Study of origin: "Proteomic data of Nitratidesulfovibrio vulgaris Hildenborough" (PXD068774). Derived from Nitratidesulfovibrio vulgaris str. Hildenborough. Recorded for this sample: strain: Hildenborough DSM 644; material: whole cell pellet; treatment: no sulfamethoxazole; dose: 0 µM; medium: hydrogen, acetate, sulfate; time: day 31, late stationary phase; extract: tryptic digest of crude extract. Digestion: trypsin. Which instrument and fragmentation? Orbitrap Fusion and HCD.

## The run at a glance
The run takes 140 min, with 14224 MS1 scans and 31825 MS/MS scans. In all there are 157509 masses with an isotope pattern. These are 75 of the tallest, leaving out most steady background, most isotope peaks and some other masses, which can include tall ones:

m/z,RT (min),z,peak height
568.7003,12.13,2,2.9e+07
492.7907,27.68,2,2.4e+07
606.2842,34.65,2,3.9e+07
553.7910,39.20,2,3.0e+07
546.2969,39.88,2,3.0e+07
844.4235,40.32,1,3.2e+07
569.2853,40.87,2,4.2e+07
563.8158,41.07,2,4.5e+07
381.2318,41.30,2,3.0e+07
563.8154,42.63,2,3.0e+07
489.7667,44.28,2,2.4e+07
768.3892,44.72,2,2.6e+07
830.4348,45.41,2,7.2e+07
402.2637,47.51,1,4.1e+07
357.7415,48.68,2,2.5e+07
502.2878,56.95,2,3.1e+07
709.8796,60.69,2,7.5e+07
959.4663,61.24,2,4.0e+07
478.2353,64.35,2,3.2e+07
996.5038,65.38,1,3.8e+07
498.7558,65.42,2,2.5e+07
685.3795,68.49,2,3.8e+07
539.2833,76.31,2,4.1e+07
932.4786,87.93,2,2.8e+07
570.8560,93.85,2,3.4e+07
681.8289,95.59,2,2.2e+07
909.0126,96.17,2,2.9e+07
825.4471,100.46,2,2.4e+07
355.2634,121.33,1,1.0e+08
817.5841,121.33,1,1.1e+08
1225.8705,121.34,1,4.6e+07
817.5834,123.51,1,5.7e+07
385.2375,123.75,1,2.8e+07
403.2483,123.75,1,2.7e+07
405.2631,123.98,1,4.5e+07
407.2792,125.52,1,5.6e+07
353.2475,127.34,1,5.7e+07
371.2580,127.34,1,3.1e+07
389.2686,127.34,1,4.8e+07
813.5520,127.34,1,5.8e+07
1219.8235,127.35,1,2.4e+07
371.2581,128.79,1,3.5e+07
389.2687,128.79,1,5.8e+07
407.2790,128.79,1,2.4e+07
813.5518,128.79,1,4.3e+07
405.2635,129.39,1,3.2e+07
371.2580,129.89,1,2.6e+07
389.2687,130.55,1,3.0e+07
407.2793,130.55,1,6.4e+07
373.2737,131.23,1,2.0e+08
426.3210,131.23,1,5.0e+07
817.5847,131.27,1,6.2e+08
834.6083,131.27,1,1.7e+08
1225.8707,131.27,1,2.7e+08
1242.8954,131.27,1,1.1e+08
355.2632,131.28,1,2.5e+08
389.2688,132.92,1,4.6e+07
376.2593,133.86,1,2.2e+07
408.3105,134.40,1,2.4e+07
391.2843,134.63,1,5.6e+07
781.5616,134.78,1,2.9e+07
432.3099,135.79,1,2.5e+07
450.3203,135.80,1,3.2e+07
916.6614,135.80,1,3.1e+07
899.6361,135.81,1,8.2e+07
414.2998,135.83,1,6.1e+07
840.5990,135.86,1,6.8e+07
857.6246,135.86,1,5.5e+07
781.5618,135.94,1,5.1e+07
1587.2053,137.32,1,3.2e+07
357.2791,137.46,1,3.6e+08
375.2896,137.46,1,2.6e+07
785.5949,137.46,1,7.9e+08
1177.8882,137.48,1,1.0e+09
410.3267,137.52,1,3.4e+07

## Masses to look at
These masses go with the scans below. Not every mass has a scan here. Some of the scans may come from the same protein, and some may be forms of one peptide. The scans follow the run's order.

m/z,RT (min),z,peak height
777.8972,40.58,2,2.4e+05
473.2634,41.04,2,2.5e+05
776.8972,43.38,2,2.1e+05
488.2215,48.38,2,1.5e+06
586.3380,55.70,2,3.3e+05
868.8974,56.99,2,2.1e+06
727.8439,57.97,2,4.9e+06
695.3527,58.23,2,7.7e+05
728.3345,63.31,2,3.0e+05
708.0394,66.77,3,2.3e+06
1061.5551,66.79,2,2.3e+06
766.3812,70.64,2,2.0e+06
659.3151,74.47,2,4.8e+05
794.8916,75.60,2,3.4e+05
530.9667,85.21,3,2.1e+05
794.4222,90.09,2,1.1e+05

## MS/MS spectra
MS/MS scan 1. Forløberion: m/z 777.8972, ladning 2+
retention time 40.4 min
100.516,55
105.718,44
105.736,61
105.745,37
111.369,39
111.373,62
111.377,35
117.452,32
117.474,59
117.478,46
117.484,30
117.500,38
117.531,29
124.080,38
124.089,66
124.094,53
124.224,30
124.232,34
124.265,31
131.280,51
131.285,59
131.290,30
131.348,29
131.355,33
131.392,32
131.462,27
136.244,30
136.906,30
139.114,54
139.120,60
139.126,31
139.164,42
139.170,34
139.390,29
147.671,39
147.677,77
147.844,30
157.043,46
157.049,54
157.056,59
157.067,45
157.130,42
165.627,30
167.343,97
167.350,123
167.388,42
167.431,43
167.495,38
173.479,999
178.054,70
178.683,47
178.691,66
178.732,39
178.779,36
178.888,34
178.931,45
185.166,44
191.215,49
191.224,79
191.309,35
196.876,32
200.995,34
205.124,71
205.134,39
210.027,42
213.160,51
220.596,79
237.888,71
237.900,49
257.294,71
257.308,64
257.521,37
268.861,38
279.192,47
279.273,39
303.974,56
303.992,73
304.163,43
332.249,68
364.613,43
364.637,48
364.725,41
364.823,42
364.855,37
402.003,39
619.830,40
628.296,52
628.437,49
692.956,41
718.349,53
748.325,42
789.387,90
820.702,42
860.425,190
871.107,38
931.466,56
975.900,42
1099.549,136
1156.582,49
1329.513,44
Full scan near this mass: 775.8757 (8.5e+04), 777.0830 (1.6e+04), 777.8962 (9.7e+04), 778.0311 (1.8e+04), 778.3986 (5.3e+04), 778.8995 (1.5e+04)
Peaks accounted for:
718.349 y7
789.387 y8 +A
860.425 y9 +A
931.466 y10 +A
1099.549 y12 +PA
1156.582 y13 +G
213.160 b2 +VL
185.166 a2
Shortlist: {"VLEGGPAAAAGVQSGDR": "fairly confident"}

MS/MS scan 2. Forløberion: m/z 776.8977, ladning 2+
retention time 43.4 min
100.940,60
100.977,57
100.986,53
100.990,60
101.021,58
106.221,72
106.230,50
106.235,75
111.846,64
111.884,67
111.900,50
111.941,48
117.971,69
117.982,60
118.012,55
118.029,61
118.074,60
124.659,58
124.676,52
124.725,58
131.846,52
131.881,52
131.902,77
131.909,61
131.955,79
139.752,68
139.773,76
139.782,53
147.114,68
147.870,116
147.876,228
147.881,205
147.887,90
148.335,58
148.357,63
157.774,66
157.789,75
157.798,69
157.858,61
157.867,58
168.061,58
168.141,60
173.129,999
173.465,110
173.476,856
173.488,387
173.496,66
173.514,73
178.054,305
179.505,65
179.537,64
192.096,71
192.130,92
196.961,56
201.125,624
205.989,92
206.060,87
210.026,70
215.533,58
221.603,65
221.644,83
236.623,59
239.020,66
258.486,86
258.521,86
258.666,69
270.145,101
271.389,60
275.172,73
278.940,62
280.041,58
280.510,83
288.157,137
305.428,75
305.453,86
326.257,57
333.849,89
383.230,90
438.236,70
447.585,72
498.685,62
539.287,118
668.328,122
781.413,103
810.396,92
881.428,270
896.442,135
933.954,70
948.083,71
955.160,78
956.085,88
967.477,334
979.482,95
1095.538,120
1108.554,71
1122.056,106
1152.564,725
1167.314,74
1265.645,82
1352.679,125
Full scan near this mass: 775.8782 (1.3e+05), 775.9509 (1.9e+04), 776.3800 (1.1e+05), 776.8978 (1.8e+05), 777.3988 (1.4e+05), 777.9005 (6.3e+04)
Peaks accounted for:
147.114 y1 +K
275.172 y2 +Q
438.236 y3 +Y
539.287 y4 +T
668.328 y5 +E
781.413 y6 +I
896.442 y7 +D
967.477 y8 +A
1095.538 y9 +Q
1152.564 y10 +G
1265.645 y11 +L
1352.679 y12 +S
201.125 b2 +TV
288.157 b3 +S
270.145 b3-18
383.230 b4-18
173.129 a2
Shortlist: {"TVSLGQADIETYQK": "confident"}

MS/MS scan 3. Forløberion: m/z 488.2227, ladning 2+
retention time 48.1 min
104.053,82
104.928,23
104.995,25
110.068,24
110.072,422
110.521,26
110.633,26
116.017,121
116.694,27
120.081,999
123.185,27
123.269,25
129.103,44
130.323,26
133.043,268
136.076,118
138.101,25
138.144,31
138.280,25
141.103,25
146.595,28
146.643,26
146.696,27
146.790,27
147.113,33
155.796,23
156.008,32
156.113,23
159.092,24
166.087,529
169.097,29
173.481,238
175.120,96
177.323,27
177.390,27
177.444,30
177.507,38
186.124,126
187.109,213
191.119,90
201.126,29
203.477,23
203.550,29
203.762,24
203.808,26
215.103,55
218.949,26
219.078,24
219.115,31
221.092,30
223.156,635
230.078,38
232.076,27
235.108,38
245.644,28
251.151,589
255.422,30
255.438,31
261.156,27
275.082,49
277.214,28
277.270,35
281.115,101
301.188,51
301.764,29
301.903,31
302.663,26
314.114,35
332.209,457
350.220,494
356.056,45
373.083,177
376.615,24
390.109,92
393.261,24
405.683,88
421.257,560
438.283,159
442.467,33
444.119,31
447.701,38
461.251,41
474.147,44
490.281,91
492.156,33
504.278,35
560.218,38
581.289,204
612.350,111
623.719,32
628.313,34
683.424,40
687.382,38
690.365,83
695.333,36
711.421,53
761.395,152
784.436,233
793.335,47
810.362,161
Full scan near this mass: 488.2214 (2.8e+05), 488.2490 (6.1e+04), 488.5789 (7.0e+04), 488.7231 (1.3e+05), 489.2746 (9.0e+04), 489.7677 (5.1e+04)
Peaks accounted for:
166.087 y1 +F
281.115 y2 +D
251.151 b2 +HI
350.220 b3 +V
421.257 b4 +A
581.289 b5 +C[Carbamidomethyl]
695.333 b6 +N
810.362 b7 +D
405.683 b7^2
332.209 b3-18
793.335 b7-17
223.156 a2
393.261 a4
230.078 int. ND
232.076 int. AC[Carbamidomethyl]
275.082 int. C[Carbamidomethyl]N
390.109 int. C[Carbamidomethyl]ND
110.072 imm. H
120.081 imm. F
133.043 imm. C(cam)
Shortlist: {"HIVAC[Carbamidomethyl]NDF": "leaning"}

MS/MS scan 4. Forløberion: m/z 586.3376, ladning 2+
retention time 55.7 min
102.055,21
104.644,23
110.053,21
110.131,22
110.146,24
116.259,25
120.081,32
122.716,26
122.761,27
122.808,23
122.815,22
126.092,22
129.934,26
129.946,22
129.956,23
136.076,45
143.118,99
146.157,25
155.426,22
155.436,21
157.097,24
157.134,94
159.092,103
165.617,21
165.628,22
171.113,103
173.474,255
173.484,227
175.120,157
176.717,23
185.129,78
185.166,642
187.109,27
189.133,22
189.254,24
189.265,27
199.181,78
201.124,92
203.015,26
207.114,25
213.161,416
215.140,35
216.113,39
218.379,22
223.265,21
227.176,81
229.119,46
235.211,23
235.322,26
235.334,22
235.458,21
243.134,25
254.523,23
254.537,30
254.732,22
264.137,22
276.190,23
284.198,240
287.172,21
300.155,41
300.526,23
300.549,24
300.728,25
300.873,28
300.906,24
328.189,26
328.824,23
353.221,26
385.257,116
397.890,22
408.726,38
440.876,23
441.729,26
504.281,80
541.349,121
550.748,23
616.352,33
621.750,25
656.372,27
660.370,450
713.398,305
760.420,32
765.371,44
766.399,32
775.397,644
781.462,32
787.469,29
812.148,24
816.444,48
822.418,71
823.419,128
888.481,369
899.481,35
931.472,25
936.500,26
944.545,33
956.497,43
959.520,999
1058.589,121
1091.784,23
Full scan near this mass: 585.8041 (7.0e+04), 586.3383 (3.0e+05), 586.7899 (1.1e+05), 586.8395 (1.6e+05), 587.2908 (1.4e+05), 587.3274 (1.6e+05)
Peaks accounted for:
175.120 y1 +R
504.281 y4 +SIE
660.370 y6 +GV
775.397 y7 +D
888.481 y8 +I
959.520 y9 +A
1058.589 y10 +V
213.161 b2 +IV
284.198 b3 +A
185.166 a2
143.118 int. VA-28
157.097 int. GV
157.134 int. AI-28
171.113 int. VA
185.129 int. AI
187.109 int. VS
201.124 int. SI
215.140 int. IE-28
229.119 int. ID
243.134 int. IE
300.155 int. AID
102.055 imm. E
Shortlist: {"IVAIDGVSIER": "confident"}
Likely co-fragmented peptide: DTGWGDGVPLR (2+, m/z 586.79): y3 385.257, y5 541.349, y6 656.372, y7 713.398, y8 899.481, y9 956.497

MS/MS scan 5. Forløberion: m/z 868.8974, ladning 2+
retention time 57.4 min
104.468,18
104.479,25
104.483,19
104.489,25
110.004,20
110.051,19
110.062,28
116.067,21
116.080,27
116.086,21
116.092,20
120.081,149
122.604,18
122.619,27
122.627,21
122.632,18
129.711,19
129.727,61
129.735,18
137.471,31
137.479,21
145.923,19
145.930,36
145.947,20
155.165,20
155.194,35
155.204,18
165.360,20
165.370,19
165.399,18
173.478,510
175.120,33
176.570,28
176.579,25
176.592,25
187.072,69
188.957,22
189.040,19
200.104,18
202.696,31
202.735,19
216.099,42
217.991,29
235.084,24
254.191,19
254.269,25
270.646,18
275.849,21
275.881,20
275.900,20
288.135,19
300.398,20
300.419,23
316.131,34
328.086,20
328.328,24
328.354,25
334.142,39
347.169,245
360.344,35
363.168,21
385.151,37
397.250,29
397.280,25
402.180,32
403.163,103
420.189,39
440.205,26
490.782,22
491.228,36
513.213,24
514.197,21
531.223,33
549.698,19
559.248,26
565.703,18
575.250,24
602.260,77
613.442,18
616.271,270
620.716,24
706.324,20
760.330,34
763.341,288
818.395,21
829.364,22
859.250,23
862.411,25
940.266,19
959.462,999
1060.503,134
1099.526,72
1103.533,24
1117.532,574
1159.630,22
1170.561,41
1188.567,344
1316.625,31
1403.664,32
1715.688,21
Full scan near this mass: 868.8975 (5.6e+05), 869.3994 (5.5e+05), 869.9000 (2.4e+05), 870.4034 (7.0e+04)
Peaks accounted for:
175.120 y1 +R
347.169 y3 +GD
559.248 y5 +PD
616.271 y6 +G
763.341 y7 +F
862.411 y8 +V
959.462 y9 +P
1060.503 y10 +T
1117.532 y11 +G
1188.567 y12 +A
1316.625 y13 +Q
1403.664 y14 +S
187.072 b2 +EG
334.142 b3 +F
1099.526 y11-18
1170.561 y12-18
316.131 b3-18
403.163 b4-18
531.223 b5-18
602.260 b6-18
760.330 b8-18
1103.533 b11-18
200.104 int. QA
216.099 int. SQ
363.168 int. FSQ
420.189 int. GFSQ
120.081 imm. F
Shortlist: {"EGFSQAGTPVFGPDGDR": "confident"}

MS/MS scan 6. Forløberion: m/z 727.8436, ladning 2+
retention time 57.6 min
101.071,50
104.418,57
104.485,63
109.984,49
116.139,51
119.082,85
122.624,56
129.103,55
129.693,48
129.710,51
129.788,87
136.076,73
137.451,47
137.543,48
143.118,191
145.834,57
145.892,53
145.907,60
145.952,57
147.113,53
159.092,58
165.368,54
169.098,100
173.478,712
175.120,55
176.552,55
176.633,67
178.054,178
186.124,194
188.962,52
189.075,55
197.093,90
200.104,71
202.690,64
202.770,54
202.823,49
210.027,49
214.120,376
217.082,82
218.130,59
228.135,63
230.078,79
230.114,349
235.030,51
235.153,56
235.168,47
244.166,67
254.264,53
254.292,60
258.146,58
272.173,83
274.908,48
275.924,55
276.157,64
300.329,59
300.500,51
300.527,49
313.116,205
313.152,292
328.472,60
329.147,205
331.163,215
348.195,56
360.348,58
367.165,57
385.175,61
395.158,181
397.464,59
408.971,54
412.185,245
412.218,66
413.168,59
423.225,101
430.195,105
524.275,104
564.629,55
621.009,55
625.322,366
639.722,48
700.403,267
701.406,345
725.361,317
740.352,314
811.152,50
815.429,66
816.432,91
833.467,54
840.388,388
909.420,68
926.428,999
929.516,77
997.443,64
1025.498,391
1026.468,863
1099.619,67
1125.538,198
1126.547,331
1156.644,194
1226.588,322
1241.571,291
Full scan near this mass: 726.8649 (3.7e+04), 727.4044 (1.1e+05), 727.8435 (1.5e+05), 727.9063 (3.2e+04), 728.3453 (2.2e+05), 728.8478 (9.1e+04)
Peaks accounted for:
147.113 y1 +K
276.157 y2 +E
423.225 y3 +F
524.275 y4 +T
625.322 y5 +T
740.352 y6 +D
926.428 y7 +W
1025.498 y8 +V
1126.547 y9 +T
1241.571 y10 +D
214.120 b2 +VN
329.147 b3 +D
430.195 b4 +T
129.103 y1-18
258.146 y2-18
197.093 b2-17
412.185 b4-18
413.168 b4-17
186.124 a2
159.092 imm. W
Shortlist: {"VNDTVWDTTFEK": "confident"}

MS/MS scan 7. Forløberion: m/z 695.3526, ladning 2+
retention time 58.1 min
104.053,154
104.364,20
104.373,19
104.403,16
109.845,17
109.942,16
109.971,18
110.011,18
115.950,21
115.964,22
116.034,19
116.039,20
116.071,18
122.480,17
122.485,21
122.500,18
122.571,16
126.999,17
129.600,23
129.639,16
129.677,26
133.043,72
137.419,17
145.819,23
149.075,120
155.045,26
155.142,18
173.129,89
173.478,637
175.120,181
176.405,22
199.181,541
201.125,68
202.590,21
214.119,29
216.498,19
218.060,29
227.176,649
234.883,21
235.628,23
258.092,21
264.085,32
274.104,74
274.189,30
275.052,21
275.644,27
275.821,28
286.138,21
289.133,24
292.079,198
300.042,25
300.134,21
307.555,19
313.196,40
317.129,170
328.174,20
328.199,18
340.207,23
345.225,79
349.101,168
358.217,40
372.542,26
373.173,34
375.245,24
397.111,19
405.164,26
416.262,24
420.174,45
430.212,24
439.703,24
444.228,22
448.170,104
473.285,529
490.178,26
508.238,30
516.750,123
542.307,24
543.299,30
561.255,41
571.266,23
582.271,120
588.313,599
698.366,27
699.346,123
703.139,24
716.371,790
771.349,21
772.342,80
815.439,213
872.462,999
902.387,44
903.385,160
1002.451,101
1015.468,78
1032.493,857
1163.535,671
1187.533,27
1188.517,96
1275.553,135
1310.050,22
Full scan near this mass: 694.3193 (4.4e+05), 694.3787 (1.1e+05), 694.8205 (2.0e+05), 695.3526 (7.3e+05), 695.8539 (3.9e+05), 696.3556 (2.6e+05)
Peaks accounted for:
175.120 y1 +R
274.189 y2 +V
345.225 y3 +A
416.262 y4 +A
473.285 y5 +G
588.313 y6 +N[Deamidated]
716.371 y7 +Q
815.439 y8 +V
872.462 y9 +G
1032.493 y10 +C[Carbamidomethyl]
516.750 y10^2
1163.535 y11 +M
582.271 y11^2
227.176 b2 +LL
358.217 b3 +M
328.199 y3-17
699.346 y7-17
1015.468 y10-17
508.238 y10-17^2
340.207 b3-18
199.181 a2
218.060 int. C[Carbamidomethyl]G
264.085 int. MC[Carbamidomethyl]-28
292.079 int. MC[Carbamidomethyl]
317.129 int. C[Carbamidomethyl]GV
349.101 int. MC[Carbamidomethyl]G
405.164 int. LMC[Carbamidomethyl]
448.170 int. MC[Carbamidomethyl]GV
104.053 imm. M
133.043 imm. C(cam)
Shortlist: {"LLMC[Carbamidomethyl]GVQN[Deamidated]GAAVR": "confident"}

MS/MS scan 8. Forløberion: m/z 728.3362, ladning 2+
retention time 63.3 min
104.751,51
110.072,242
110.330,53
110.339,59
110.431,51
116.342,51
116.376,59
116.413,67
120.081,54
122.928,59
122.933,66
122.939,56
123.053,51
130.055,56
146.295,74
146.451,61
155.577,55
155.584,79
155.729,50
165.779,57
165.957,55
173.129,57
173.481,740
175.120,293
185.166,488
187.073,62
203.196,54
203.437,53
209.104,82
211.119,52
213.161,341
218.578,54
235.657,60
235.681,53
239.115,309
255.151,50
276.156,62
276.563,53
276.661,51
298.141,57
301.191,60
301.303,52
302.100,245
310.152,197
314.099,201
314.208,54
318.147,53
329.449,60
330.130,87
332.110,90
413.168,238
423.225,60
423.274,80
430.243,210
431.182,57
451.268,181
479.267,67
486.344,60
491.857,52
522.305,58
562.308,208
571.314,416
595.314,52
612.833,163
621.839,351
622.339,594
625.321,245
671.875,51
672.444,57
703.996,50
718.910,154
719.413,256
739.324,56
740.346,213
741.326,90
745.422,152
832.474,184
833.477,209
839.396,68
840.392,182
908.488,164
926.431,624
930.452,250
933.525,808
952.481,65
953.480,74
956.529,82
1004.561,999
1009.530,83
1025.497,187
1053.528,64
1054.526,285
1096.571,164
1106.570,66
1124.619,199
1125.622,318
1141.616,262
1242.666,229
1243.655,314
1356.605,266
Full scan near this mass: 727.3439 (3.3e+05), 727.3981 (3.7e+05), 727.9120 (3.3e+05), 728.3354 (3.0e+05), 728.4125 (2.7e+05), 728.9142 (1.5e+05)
Compared with scan 6, the neutral mass is about 0.99 Da heavier. Shared peaks include that scan's y2, y3, y5, y6, y7 and y8. Moved by the same mass: scan 6's b3 to 330.130, b4 to 431.182.
Peaks accounted for:
276.156 y2 +EK
423.225 y3 +F
625.321 y5 +TT
740.346 y6 +D
926.431 y7 +W
1025.497 y8 +V
1356.605 y11 +N[Deamidated]DT
330.130 b3 +VN[Deamidated]D
431.182 b4 +T
413.168 b4-18
120.081 imm. F
Shortlist: {"VN[Deamidated]DTVWDTTFEK": "fairly confident"}

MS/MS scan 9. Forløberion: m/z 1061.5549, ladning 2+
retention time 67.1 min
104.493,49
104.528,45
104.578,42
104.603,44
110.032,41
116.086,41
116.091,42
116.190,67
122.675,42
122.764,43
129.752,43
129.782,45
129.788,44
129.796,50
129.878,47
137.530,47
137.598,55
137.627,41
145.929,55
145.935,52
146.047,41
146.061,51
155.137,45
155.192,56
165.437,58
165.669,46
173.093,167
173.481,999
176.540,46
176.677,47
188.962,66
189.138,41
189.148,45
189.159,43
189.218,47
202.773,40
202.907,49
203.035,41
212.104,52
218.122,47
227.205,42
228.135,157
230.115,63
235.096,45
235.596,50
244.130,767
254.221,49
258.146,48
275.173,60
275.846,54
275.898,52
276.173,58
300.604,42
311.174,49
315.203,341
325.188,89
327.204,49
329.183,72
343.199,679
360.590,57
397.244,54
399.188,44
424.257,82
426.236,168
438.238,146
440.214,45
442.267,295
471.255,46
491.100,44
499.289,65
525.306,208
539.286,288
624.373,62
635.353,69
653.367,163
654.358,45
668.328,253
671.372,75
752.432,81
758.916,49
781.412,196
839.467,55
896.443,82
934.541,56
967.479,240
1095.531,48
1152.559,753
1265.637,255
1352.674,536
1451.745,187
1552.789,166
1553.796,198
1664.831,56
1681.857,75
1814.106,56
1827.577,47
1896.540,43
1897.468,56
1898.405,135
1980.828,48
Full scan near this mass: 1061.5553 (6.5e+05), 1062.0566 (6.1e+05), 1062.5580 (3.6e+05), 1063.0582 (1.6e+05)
Against scan 2, the neutral mass is about 569.31 Da heavier. Shared peaks include that scan's y5, y6, y7, y8, y9, y10, y11 and y12.
Peaks accounted for:
275.173 y2 +QK
438.238 y3 +Y
539.286 y4 +T
668.328 y5 +E
781.412 y6 +I
896.443 y7 +D
967.479 y8 +A
1095.531 y9 +Q
1152.559 y10 +G
1265.637 y11 +L
1352.674 y12 +S
1451.745 y13 +V
1552.789 y14 +T
173.093 b2 +TA
244.130 b3 +A
343.199 b4 +V
442.267 b5 +V
671.372 b7 +QT
258.146 y2-17
325.188 b4-18
424.257 b5-18
653.367 b7-18
752.432 b8-18
839.467 b9-18
315.203 a4
212.104 int. QT-18
228.135 int. VQ
230.115 int. QT
311.174 int. VQT-18
327.204 int. VVQ
329.183 int. VQT
1553.796 y14 iso1
Shortlist: {"TAAVVQTVSLGQADIETYQK": "confident"}

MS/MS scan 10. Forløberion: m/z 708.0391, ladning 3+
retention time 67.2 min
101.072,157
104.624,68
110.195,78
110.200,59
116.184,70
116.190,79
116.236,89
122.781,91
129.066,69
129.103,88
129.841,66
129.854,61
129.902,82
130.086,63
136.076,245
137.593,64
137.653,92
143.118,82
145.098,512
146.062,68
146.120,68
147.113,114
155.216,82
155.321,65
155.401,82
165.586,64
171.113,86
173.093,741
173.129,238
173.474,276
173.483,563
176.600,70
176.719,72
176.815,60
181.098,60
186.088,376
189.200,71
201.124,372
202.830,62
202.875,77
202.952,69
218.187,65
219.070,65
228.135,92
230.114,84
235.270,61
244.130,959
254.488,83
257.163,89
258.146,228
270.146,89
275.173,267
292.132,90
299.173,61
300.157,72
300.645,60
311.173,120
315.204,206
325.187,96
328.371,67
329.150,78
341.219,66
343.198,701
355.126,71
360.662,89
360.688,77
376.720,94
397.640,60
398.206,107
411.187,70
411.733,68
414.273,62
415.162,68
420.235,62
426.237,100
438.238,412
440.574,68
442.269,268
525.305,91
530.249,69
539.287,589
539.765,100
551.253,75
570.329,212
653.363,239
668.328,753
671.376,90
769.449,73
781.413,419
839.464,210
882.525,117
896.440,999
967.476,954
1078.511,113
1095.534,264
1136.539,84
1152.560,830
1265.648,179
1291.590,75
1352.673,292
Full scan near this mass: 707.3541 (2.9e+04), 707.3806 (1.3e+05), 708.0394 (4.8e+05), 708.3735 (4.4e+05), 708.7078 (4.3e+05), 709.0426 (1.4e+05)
Same neutral mass as scan 9, in a different charge state and at about the same time. Shared peaks include that scan's y5, y6, y7, y8, y9, y10, y11 and y12.
Peaks accounted for:
147.113 y1 +K
275.173 y2 +Q
438.238 y3 +Y
539.287 y4 +T
270.146 y4^2
668.328 y5 +E
781.413 y6 +I
896.440 y7 +D
967.476 y8 +A
1095.534 y9 +Q
1152.560 y10 +G
1265.648 y11 +L
1352.673 y12 +S
173.093 b2 +TA
244.130 b3 +A
343.198 b4 +V
442.269 b5 +V
570.329 b6 +Q
671.376 b7 +T
129.103 y1-18
130.086 y1-17
257.163 y2-18
258.146 y2-17
1078.511 y9-17
325.187 b4-18
653.363 b7-18
839.464 b9-18
145.098 a2
315.204 a4
414.273 a5
143.118 int. AV-28
171.113 int. AV
173.129 int. TV-28
186.088 int. GQ
201.124 int. TV
228.135 int. VQ
230.114 int. QT
292.132 int. YQ
299.173 int. LGQ
300.157 int. ADI
341.219 int. AAVV
101.072 imm. Q
136.076 imm. Y
Shortlist: {"TAAVVQTVSLGQADIETYQK": "confident"}

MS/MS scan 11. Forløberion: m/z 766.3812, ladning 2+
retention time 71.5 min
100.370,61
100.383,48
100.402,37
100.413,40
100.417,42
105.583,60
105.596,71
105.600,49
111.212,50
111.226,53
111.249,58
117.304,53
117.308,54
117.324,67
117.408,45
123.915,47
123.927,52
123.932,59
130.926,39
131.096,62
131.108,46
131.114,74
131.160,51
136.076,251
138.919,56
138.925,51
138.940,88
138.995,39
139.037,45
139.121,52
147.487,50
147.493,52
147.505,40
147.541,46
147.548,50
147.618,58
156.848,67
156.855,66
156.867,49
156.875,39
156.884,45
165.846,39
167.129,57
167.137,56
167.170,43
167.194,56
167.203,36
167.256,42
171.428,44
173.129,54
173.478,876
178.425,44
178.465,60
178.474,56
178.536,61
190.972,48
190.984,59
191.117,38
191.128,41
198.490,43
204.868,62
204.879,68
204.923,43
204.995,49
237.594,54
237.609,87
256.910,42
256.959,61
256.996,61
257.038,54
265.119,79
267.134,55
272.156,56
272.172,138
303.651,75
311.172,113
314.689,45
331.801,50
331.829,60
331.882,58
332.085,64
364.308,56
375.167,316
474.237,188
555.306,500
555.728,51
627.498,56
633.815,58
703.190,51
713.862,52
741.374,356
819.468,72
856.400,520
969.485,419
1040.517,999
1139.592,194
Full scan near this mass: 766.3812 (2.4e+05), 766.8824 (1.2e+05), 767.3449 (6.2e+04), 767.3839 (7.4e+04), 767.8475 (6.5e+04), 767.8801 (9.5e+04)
Peaks accounted for:
272.172 y2 +PR
555.306 y4 +PW
741.374 y6 +GE
856.400 y7 +D
969.485 y8 +I
1040.517 y9 +A
1139.592 y10 +V
375.167 b4-18
474.237 b5-18
265.119 int. YT
136.076 imm. Y
Shortlist: {"GAYTVAIDGEPWPR": "confident"}

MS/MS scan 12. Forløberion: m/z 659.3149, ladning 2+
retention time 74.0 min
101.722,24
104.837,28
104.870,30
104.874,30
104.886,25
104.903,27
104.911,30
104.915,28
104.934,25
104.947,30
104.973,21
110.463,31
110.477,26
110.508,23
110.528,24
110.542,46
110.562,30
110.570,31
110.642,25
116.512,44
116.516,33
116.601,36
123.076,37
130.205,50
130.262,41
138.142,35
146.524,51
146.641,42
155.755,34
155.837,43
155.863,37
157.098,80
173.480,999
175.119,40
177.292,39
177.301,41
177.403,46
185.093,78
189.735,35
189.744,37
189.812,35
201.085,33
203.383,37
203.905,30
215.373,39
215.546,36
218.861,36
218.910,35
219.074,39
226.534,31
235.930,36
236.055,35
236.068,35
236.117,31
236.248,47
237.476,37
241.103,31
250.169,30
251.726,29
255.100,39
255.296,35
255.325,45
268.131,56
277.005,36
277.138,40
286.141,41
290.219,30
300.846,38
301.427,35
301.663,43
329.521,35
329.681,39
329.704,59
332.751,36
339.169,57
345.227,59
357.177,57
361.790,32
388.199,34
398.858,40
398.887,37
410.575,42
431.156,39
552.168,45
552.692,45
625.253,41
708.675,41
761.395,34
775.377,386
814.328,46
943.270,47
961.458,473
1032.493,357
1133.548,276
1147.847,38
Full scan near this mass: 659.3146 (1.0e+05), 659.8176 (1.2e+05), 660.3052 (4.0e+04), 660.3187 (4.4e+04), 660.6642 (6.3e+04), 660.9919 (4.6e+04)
Peaks accounted for:
175.119 y1 +R
345.227 y3 +LG
775.377 y6 +DWE
961.458 y7 +W
1032.493 y8 +A
1133.548 y9 +T
185.093 b2 +SP
286.141 b3 +T
357.177 b4 +A
268.131 b3-18
339.169 b4-18
157.098 a2
431.156 int. DWE
Shortlist: {"SPTAWDWELGR": "confident"}

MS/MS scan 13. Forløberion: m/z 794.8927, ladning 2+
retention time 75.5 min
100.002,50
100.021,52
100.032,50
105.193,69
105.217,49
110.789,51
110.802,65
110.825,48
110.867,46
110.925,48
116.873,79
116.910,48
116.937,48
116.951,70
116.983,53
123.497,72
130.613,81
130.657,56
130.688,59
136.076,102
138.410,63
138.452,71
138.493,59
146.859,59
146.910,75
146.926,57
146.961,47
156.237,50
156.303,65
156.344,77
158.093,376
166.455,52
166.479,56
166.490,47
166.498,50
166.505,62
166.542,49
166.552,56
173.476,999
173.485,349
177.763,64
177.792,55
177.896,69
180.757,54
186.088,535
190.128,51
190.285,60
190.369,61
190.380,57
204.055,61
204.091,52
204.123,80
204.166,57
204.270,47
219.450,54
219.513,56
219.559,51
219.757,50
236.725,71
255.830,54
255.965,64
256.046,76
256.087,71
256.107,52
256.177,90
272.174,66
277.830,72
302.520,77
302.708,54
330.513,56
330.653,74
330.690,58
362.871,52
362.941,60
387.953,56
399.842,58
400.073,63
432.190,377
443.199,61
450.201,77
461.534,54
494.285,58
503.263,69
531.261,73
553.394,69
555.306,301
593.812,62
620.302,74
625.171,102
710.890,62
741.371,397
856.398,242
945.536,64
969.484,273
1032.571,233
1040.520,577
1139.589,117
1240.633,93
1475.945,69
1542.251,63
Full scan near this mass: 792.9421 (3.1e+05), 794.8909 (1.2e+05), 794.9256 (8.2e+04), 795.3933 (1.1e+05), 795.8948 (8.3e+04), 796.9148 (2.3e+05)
Compared with scan 11, this peptide measures about 57.02 Da heavier. The peaks in common include scan 11's y2, y4, y6, y7, y8, y9 and y10.
Peaks accounted for:
272.174 y2 +PR
555.306 y4 +PW
741.371 y6 +GE
856.398 y7 +D
969.484 y8 +I
1040.520 y9 +A
1139.589 y10 +V
1240.633 y11 +T
186.088 b2 +[Carbamidomethyl]-GA
450.201 b4 +YT
620.302 b6 +VA
432.190 b4-18
531.261 b5-18
158.093 a2
136.076 imm. Y
Shortlist: {"[Carbamidomethyl]-GAYTVAIDGEPWPR": "leaning"}

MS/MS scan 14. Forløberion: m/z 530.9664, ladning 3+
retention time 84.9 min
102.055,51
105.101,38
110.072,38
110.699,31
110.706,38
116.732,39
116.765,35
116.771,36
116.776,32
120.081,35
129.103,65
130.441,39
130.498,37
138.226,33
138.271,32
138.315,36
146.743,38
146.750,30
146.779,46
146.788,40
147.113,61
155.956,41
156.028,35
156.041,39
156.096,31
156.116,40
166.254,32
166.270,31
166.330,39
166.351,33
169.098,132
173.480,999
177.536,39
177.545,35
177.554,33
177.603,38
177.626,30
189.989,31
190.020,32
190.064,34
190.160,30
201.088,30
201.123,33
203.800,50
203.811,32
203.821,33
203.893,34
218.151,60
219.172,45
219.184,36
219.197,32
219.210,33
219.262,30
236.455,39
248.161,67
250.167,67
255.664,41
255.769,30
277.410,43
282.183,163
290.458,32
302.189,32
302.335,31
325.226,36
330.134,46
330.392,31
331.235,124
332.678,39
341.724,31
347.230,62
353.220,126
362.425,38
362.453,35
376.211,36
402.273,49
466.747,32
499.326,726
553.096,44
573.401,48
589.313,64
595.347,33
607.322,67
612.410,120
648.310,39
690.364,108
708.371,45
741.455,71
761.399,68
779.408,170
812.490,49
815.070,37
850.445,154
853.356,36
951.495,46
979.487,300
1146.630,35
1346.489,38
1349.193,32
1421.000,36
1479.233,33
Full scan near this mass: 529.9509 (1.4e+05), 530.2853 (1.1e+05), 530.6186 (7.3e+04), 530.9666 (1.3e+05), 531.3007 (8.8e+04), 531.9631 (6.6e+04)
Peaks accounted for:
147.113 y1 +K
218.151 y2 +A
331.235 y3 +L
402.273 y4 +A
499.326 y5 +P
250.167 y5^2
612.410 y6 +I
741.455 y7 +E
812.490 y8 +A
607.322 b6
708.371 b7 +T
779.408 b8 +A
850.445 b9 +A
979.487 b10 +E
129.103 y1-18
201.123 y2-17
589.313 b6-18
690.364 b7-18
761.399 b8-18
951.495 a10
282.183 int. IPA
353.220 int. PALA
102.055 imm. E
110.072 imm. H
Shortlist: {"LADHGITAAEIPALAK": "confident"}

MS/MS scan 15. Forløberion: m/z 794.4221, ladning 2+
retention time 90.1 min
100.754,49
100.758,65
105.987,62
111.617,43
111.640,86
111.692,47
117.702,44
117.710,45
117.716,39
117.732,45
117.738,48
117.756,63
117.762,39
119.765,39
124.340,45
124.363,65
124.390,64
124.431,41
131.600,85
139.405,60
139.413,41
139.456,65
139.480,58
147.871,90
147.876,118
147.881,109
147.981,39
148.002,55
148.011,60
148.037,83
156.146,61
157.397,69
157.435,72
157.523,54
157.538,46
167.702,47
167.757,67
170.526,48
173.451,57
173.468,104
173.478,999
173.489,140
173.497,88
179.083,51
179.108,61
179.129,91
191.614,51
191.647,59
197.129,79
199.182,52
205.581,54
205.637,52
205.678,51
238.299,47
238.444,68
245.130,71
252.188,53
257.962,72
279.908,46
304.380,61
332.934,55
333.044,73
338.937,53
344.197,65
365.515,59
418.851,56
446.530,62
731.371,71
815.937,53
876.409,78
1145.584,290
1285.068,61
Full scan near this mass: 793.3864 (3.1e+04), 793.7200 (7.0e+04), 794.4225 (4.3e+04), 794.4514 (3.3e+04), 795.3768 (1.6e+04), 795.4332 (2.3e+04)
Peaks accounted for:
731.371 y7
1145.584 y11
245.130 b2 +FP
344.197 b3 +V
Shortlist: {"FPVVSDLVLSPDGSR": "fairly confident"}

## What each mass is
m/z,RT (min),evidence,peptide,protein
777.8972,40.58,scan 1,VLEGGPAAAAGVQSGDR,Zinc metalloprotease (Q72DR4)
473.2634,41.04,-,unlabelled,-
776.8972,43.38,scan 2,TVSLGQADIETYQK,Uncharacterized protein (A0A0H3ABL8)
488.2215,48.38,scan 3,HIVAC[Carbamidomethyl]NDF (uncertain),"Uncharacterized protein (A0A0H3ABL8), if the peptide is right"
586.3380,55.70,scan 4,IVAIDGVSIER,Zinc metalloprotease (Q72DR4)
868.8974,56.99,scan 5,EGFSQAGTPVFGPDGDR,Uncharacterized protein (A0A0H3ABL8)
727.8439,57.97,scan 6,VNDTVWDTTFEK,Uncharacterized protein (A0A0H3ABL8)
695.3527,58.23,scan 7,LLMC[Carbamidomethyl]GVQN[Deamidated]GAAVR,Uncharacterized protein (A0A0H3ABL8)
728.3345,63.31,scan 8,VN[Deamidated]DTVWDTTFEK,Uncharacterized protein (A0A0H3ABL8)
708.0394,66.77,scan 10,TAAVVQTVSLGQADIETYQK,Uncharacterized protein (A0A0H3ABL8)
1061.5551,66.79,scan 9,TAAVVQTVSLGQADIETYQK,Uncharacterized protein (A0A0H3ABL8)
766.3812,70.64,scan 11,GAYTVAIDGEPWPR,Uncharacterized protein (A0A0H3ABL8)
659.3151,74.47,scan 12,SPTAWDWELGR,Uncharacterized protein (A0A0H3ABL8)
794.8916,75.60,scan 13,[Carbamidomethyl]-GAYTVAIDGEPWPR (uncertain),"Uncharacterized protein (A0A0H3ABL8), if the peptide is right"
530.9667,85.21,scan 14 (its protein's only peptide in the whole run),LADHGITAAEIPALAK,"Alcohol dehydrogenase, iron-containing (Q727H0) (rests on one peptide)"
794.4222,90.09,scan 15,FPVVSDLVLSPDGSR,Uncharacterized protein (A0A0H3ABL8)

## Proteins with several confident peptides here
- Scans 1 and 4: 2 peptides of Zinc metalloprotease (DVU_0865, Q72DR4). These scans cover residues 131-158 of its 354 residues.
- Scans 2, 5, 6, 7, 8, 9, 10, 11, 12 and 15: 8 peptides of Uncharacterized protein (Dvul_2712, A0A0H3ABL8). These scans cover residues 3-13, 56-67, 154-187, 306-320 and 381-410 of its 418 residues. Scans 3 and 13 may belong here too.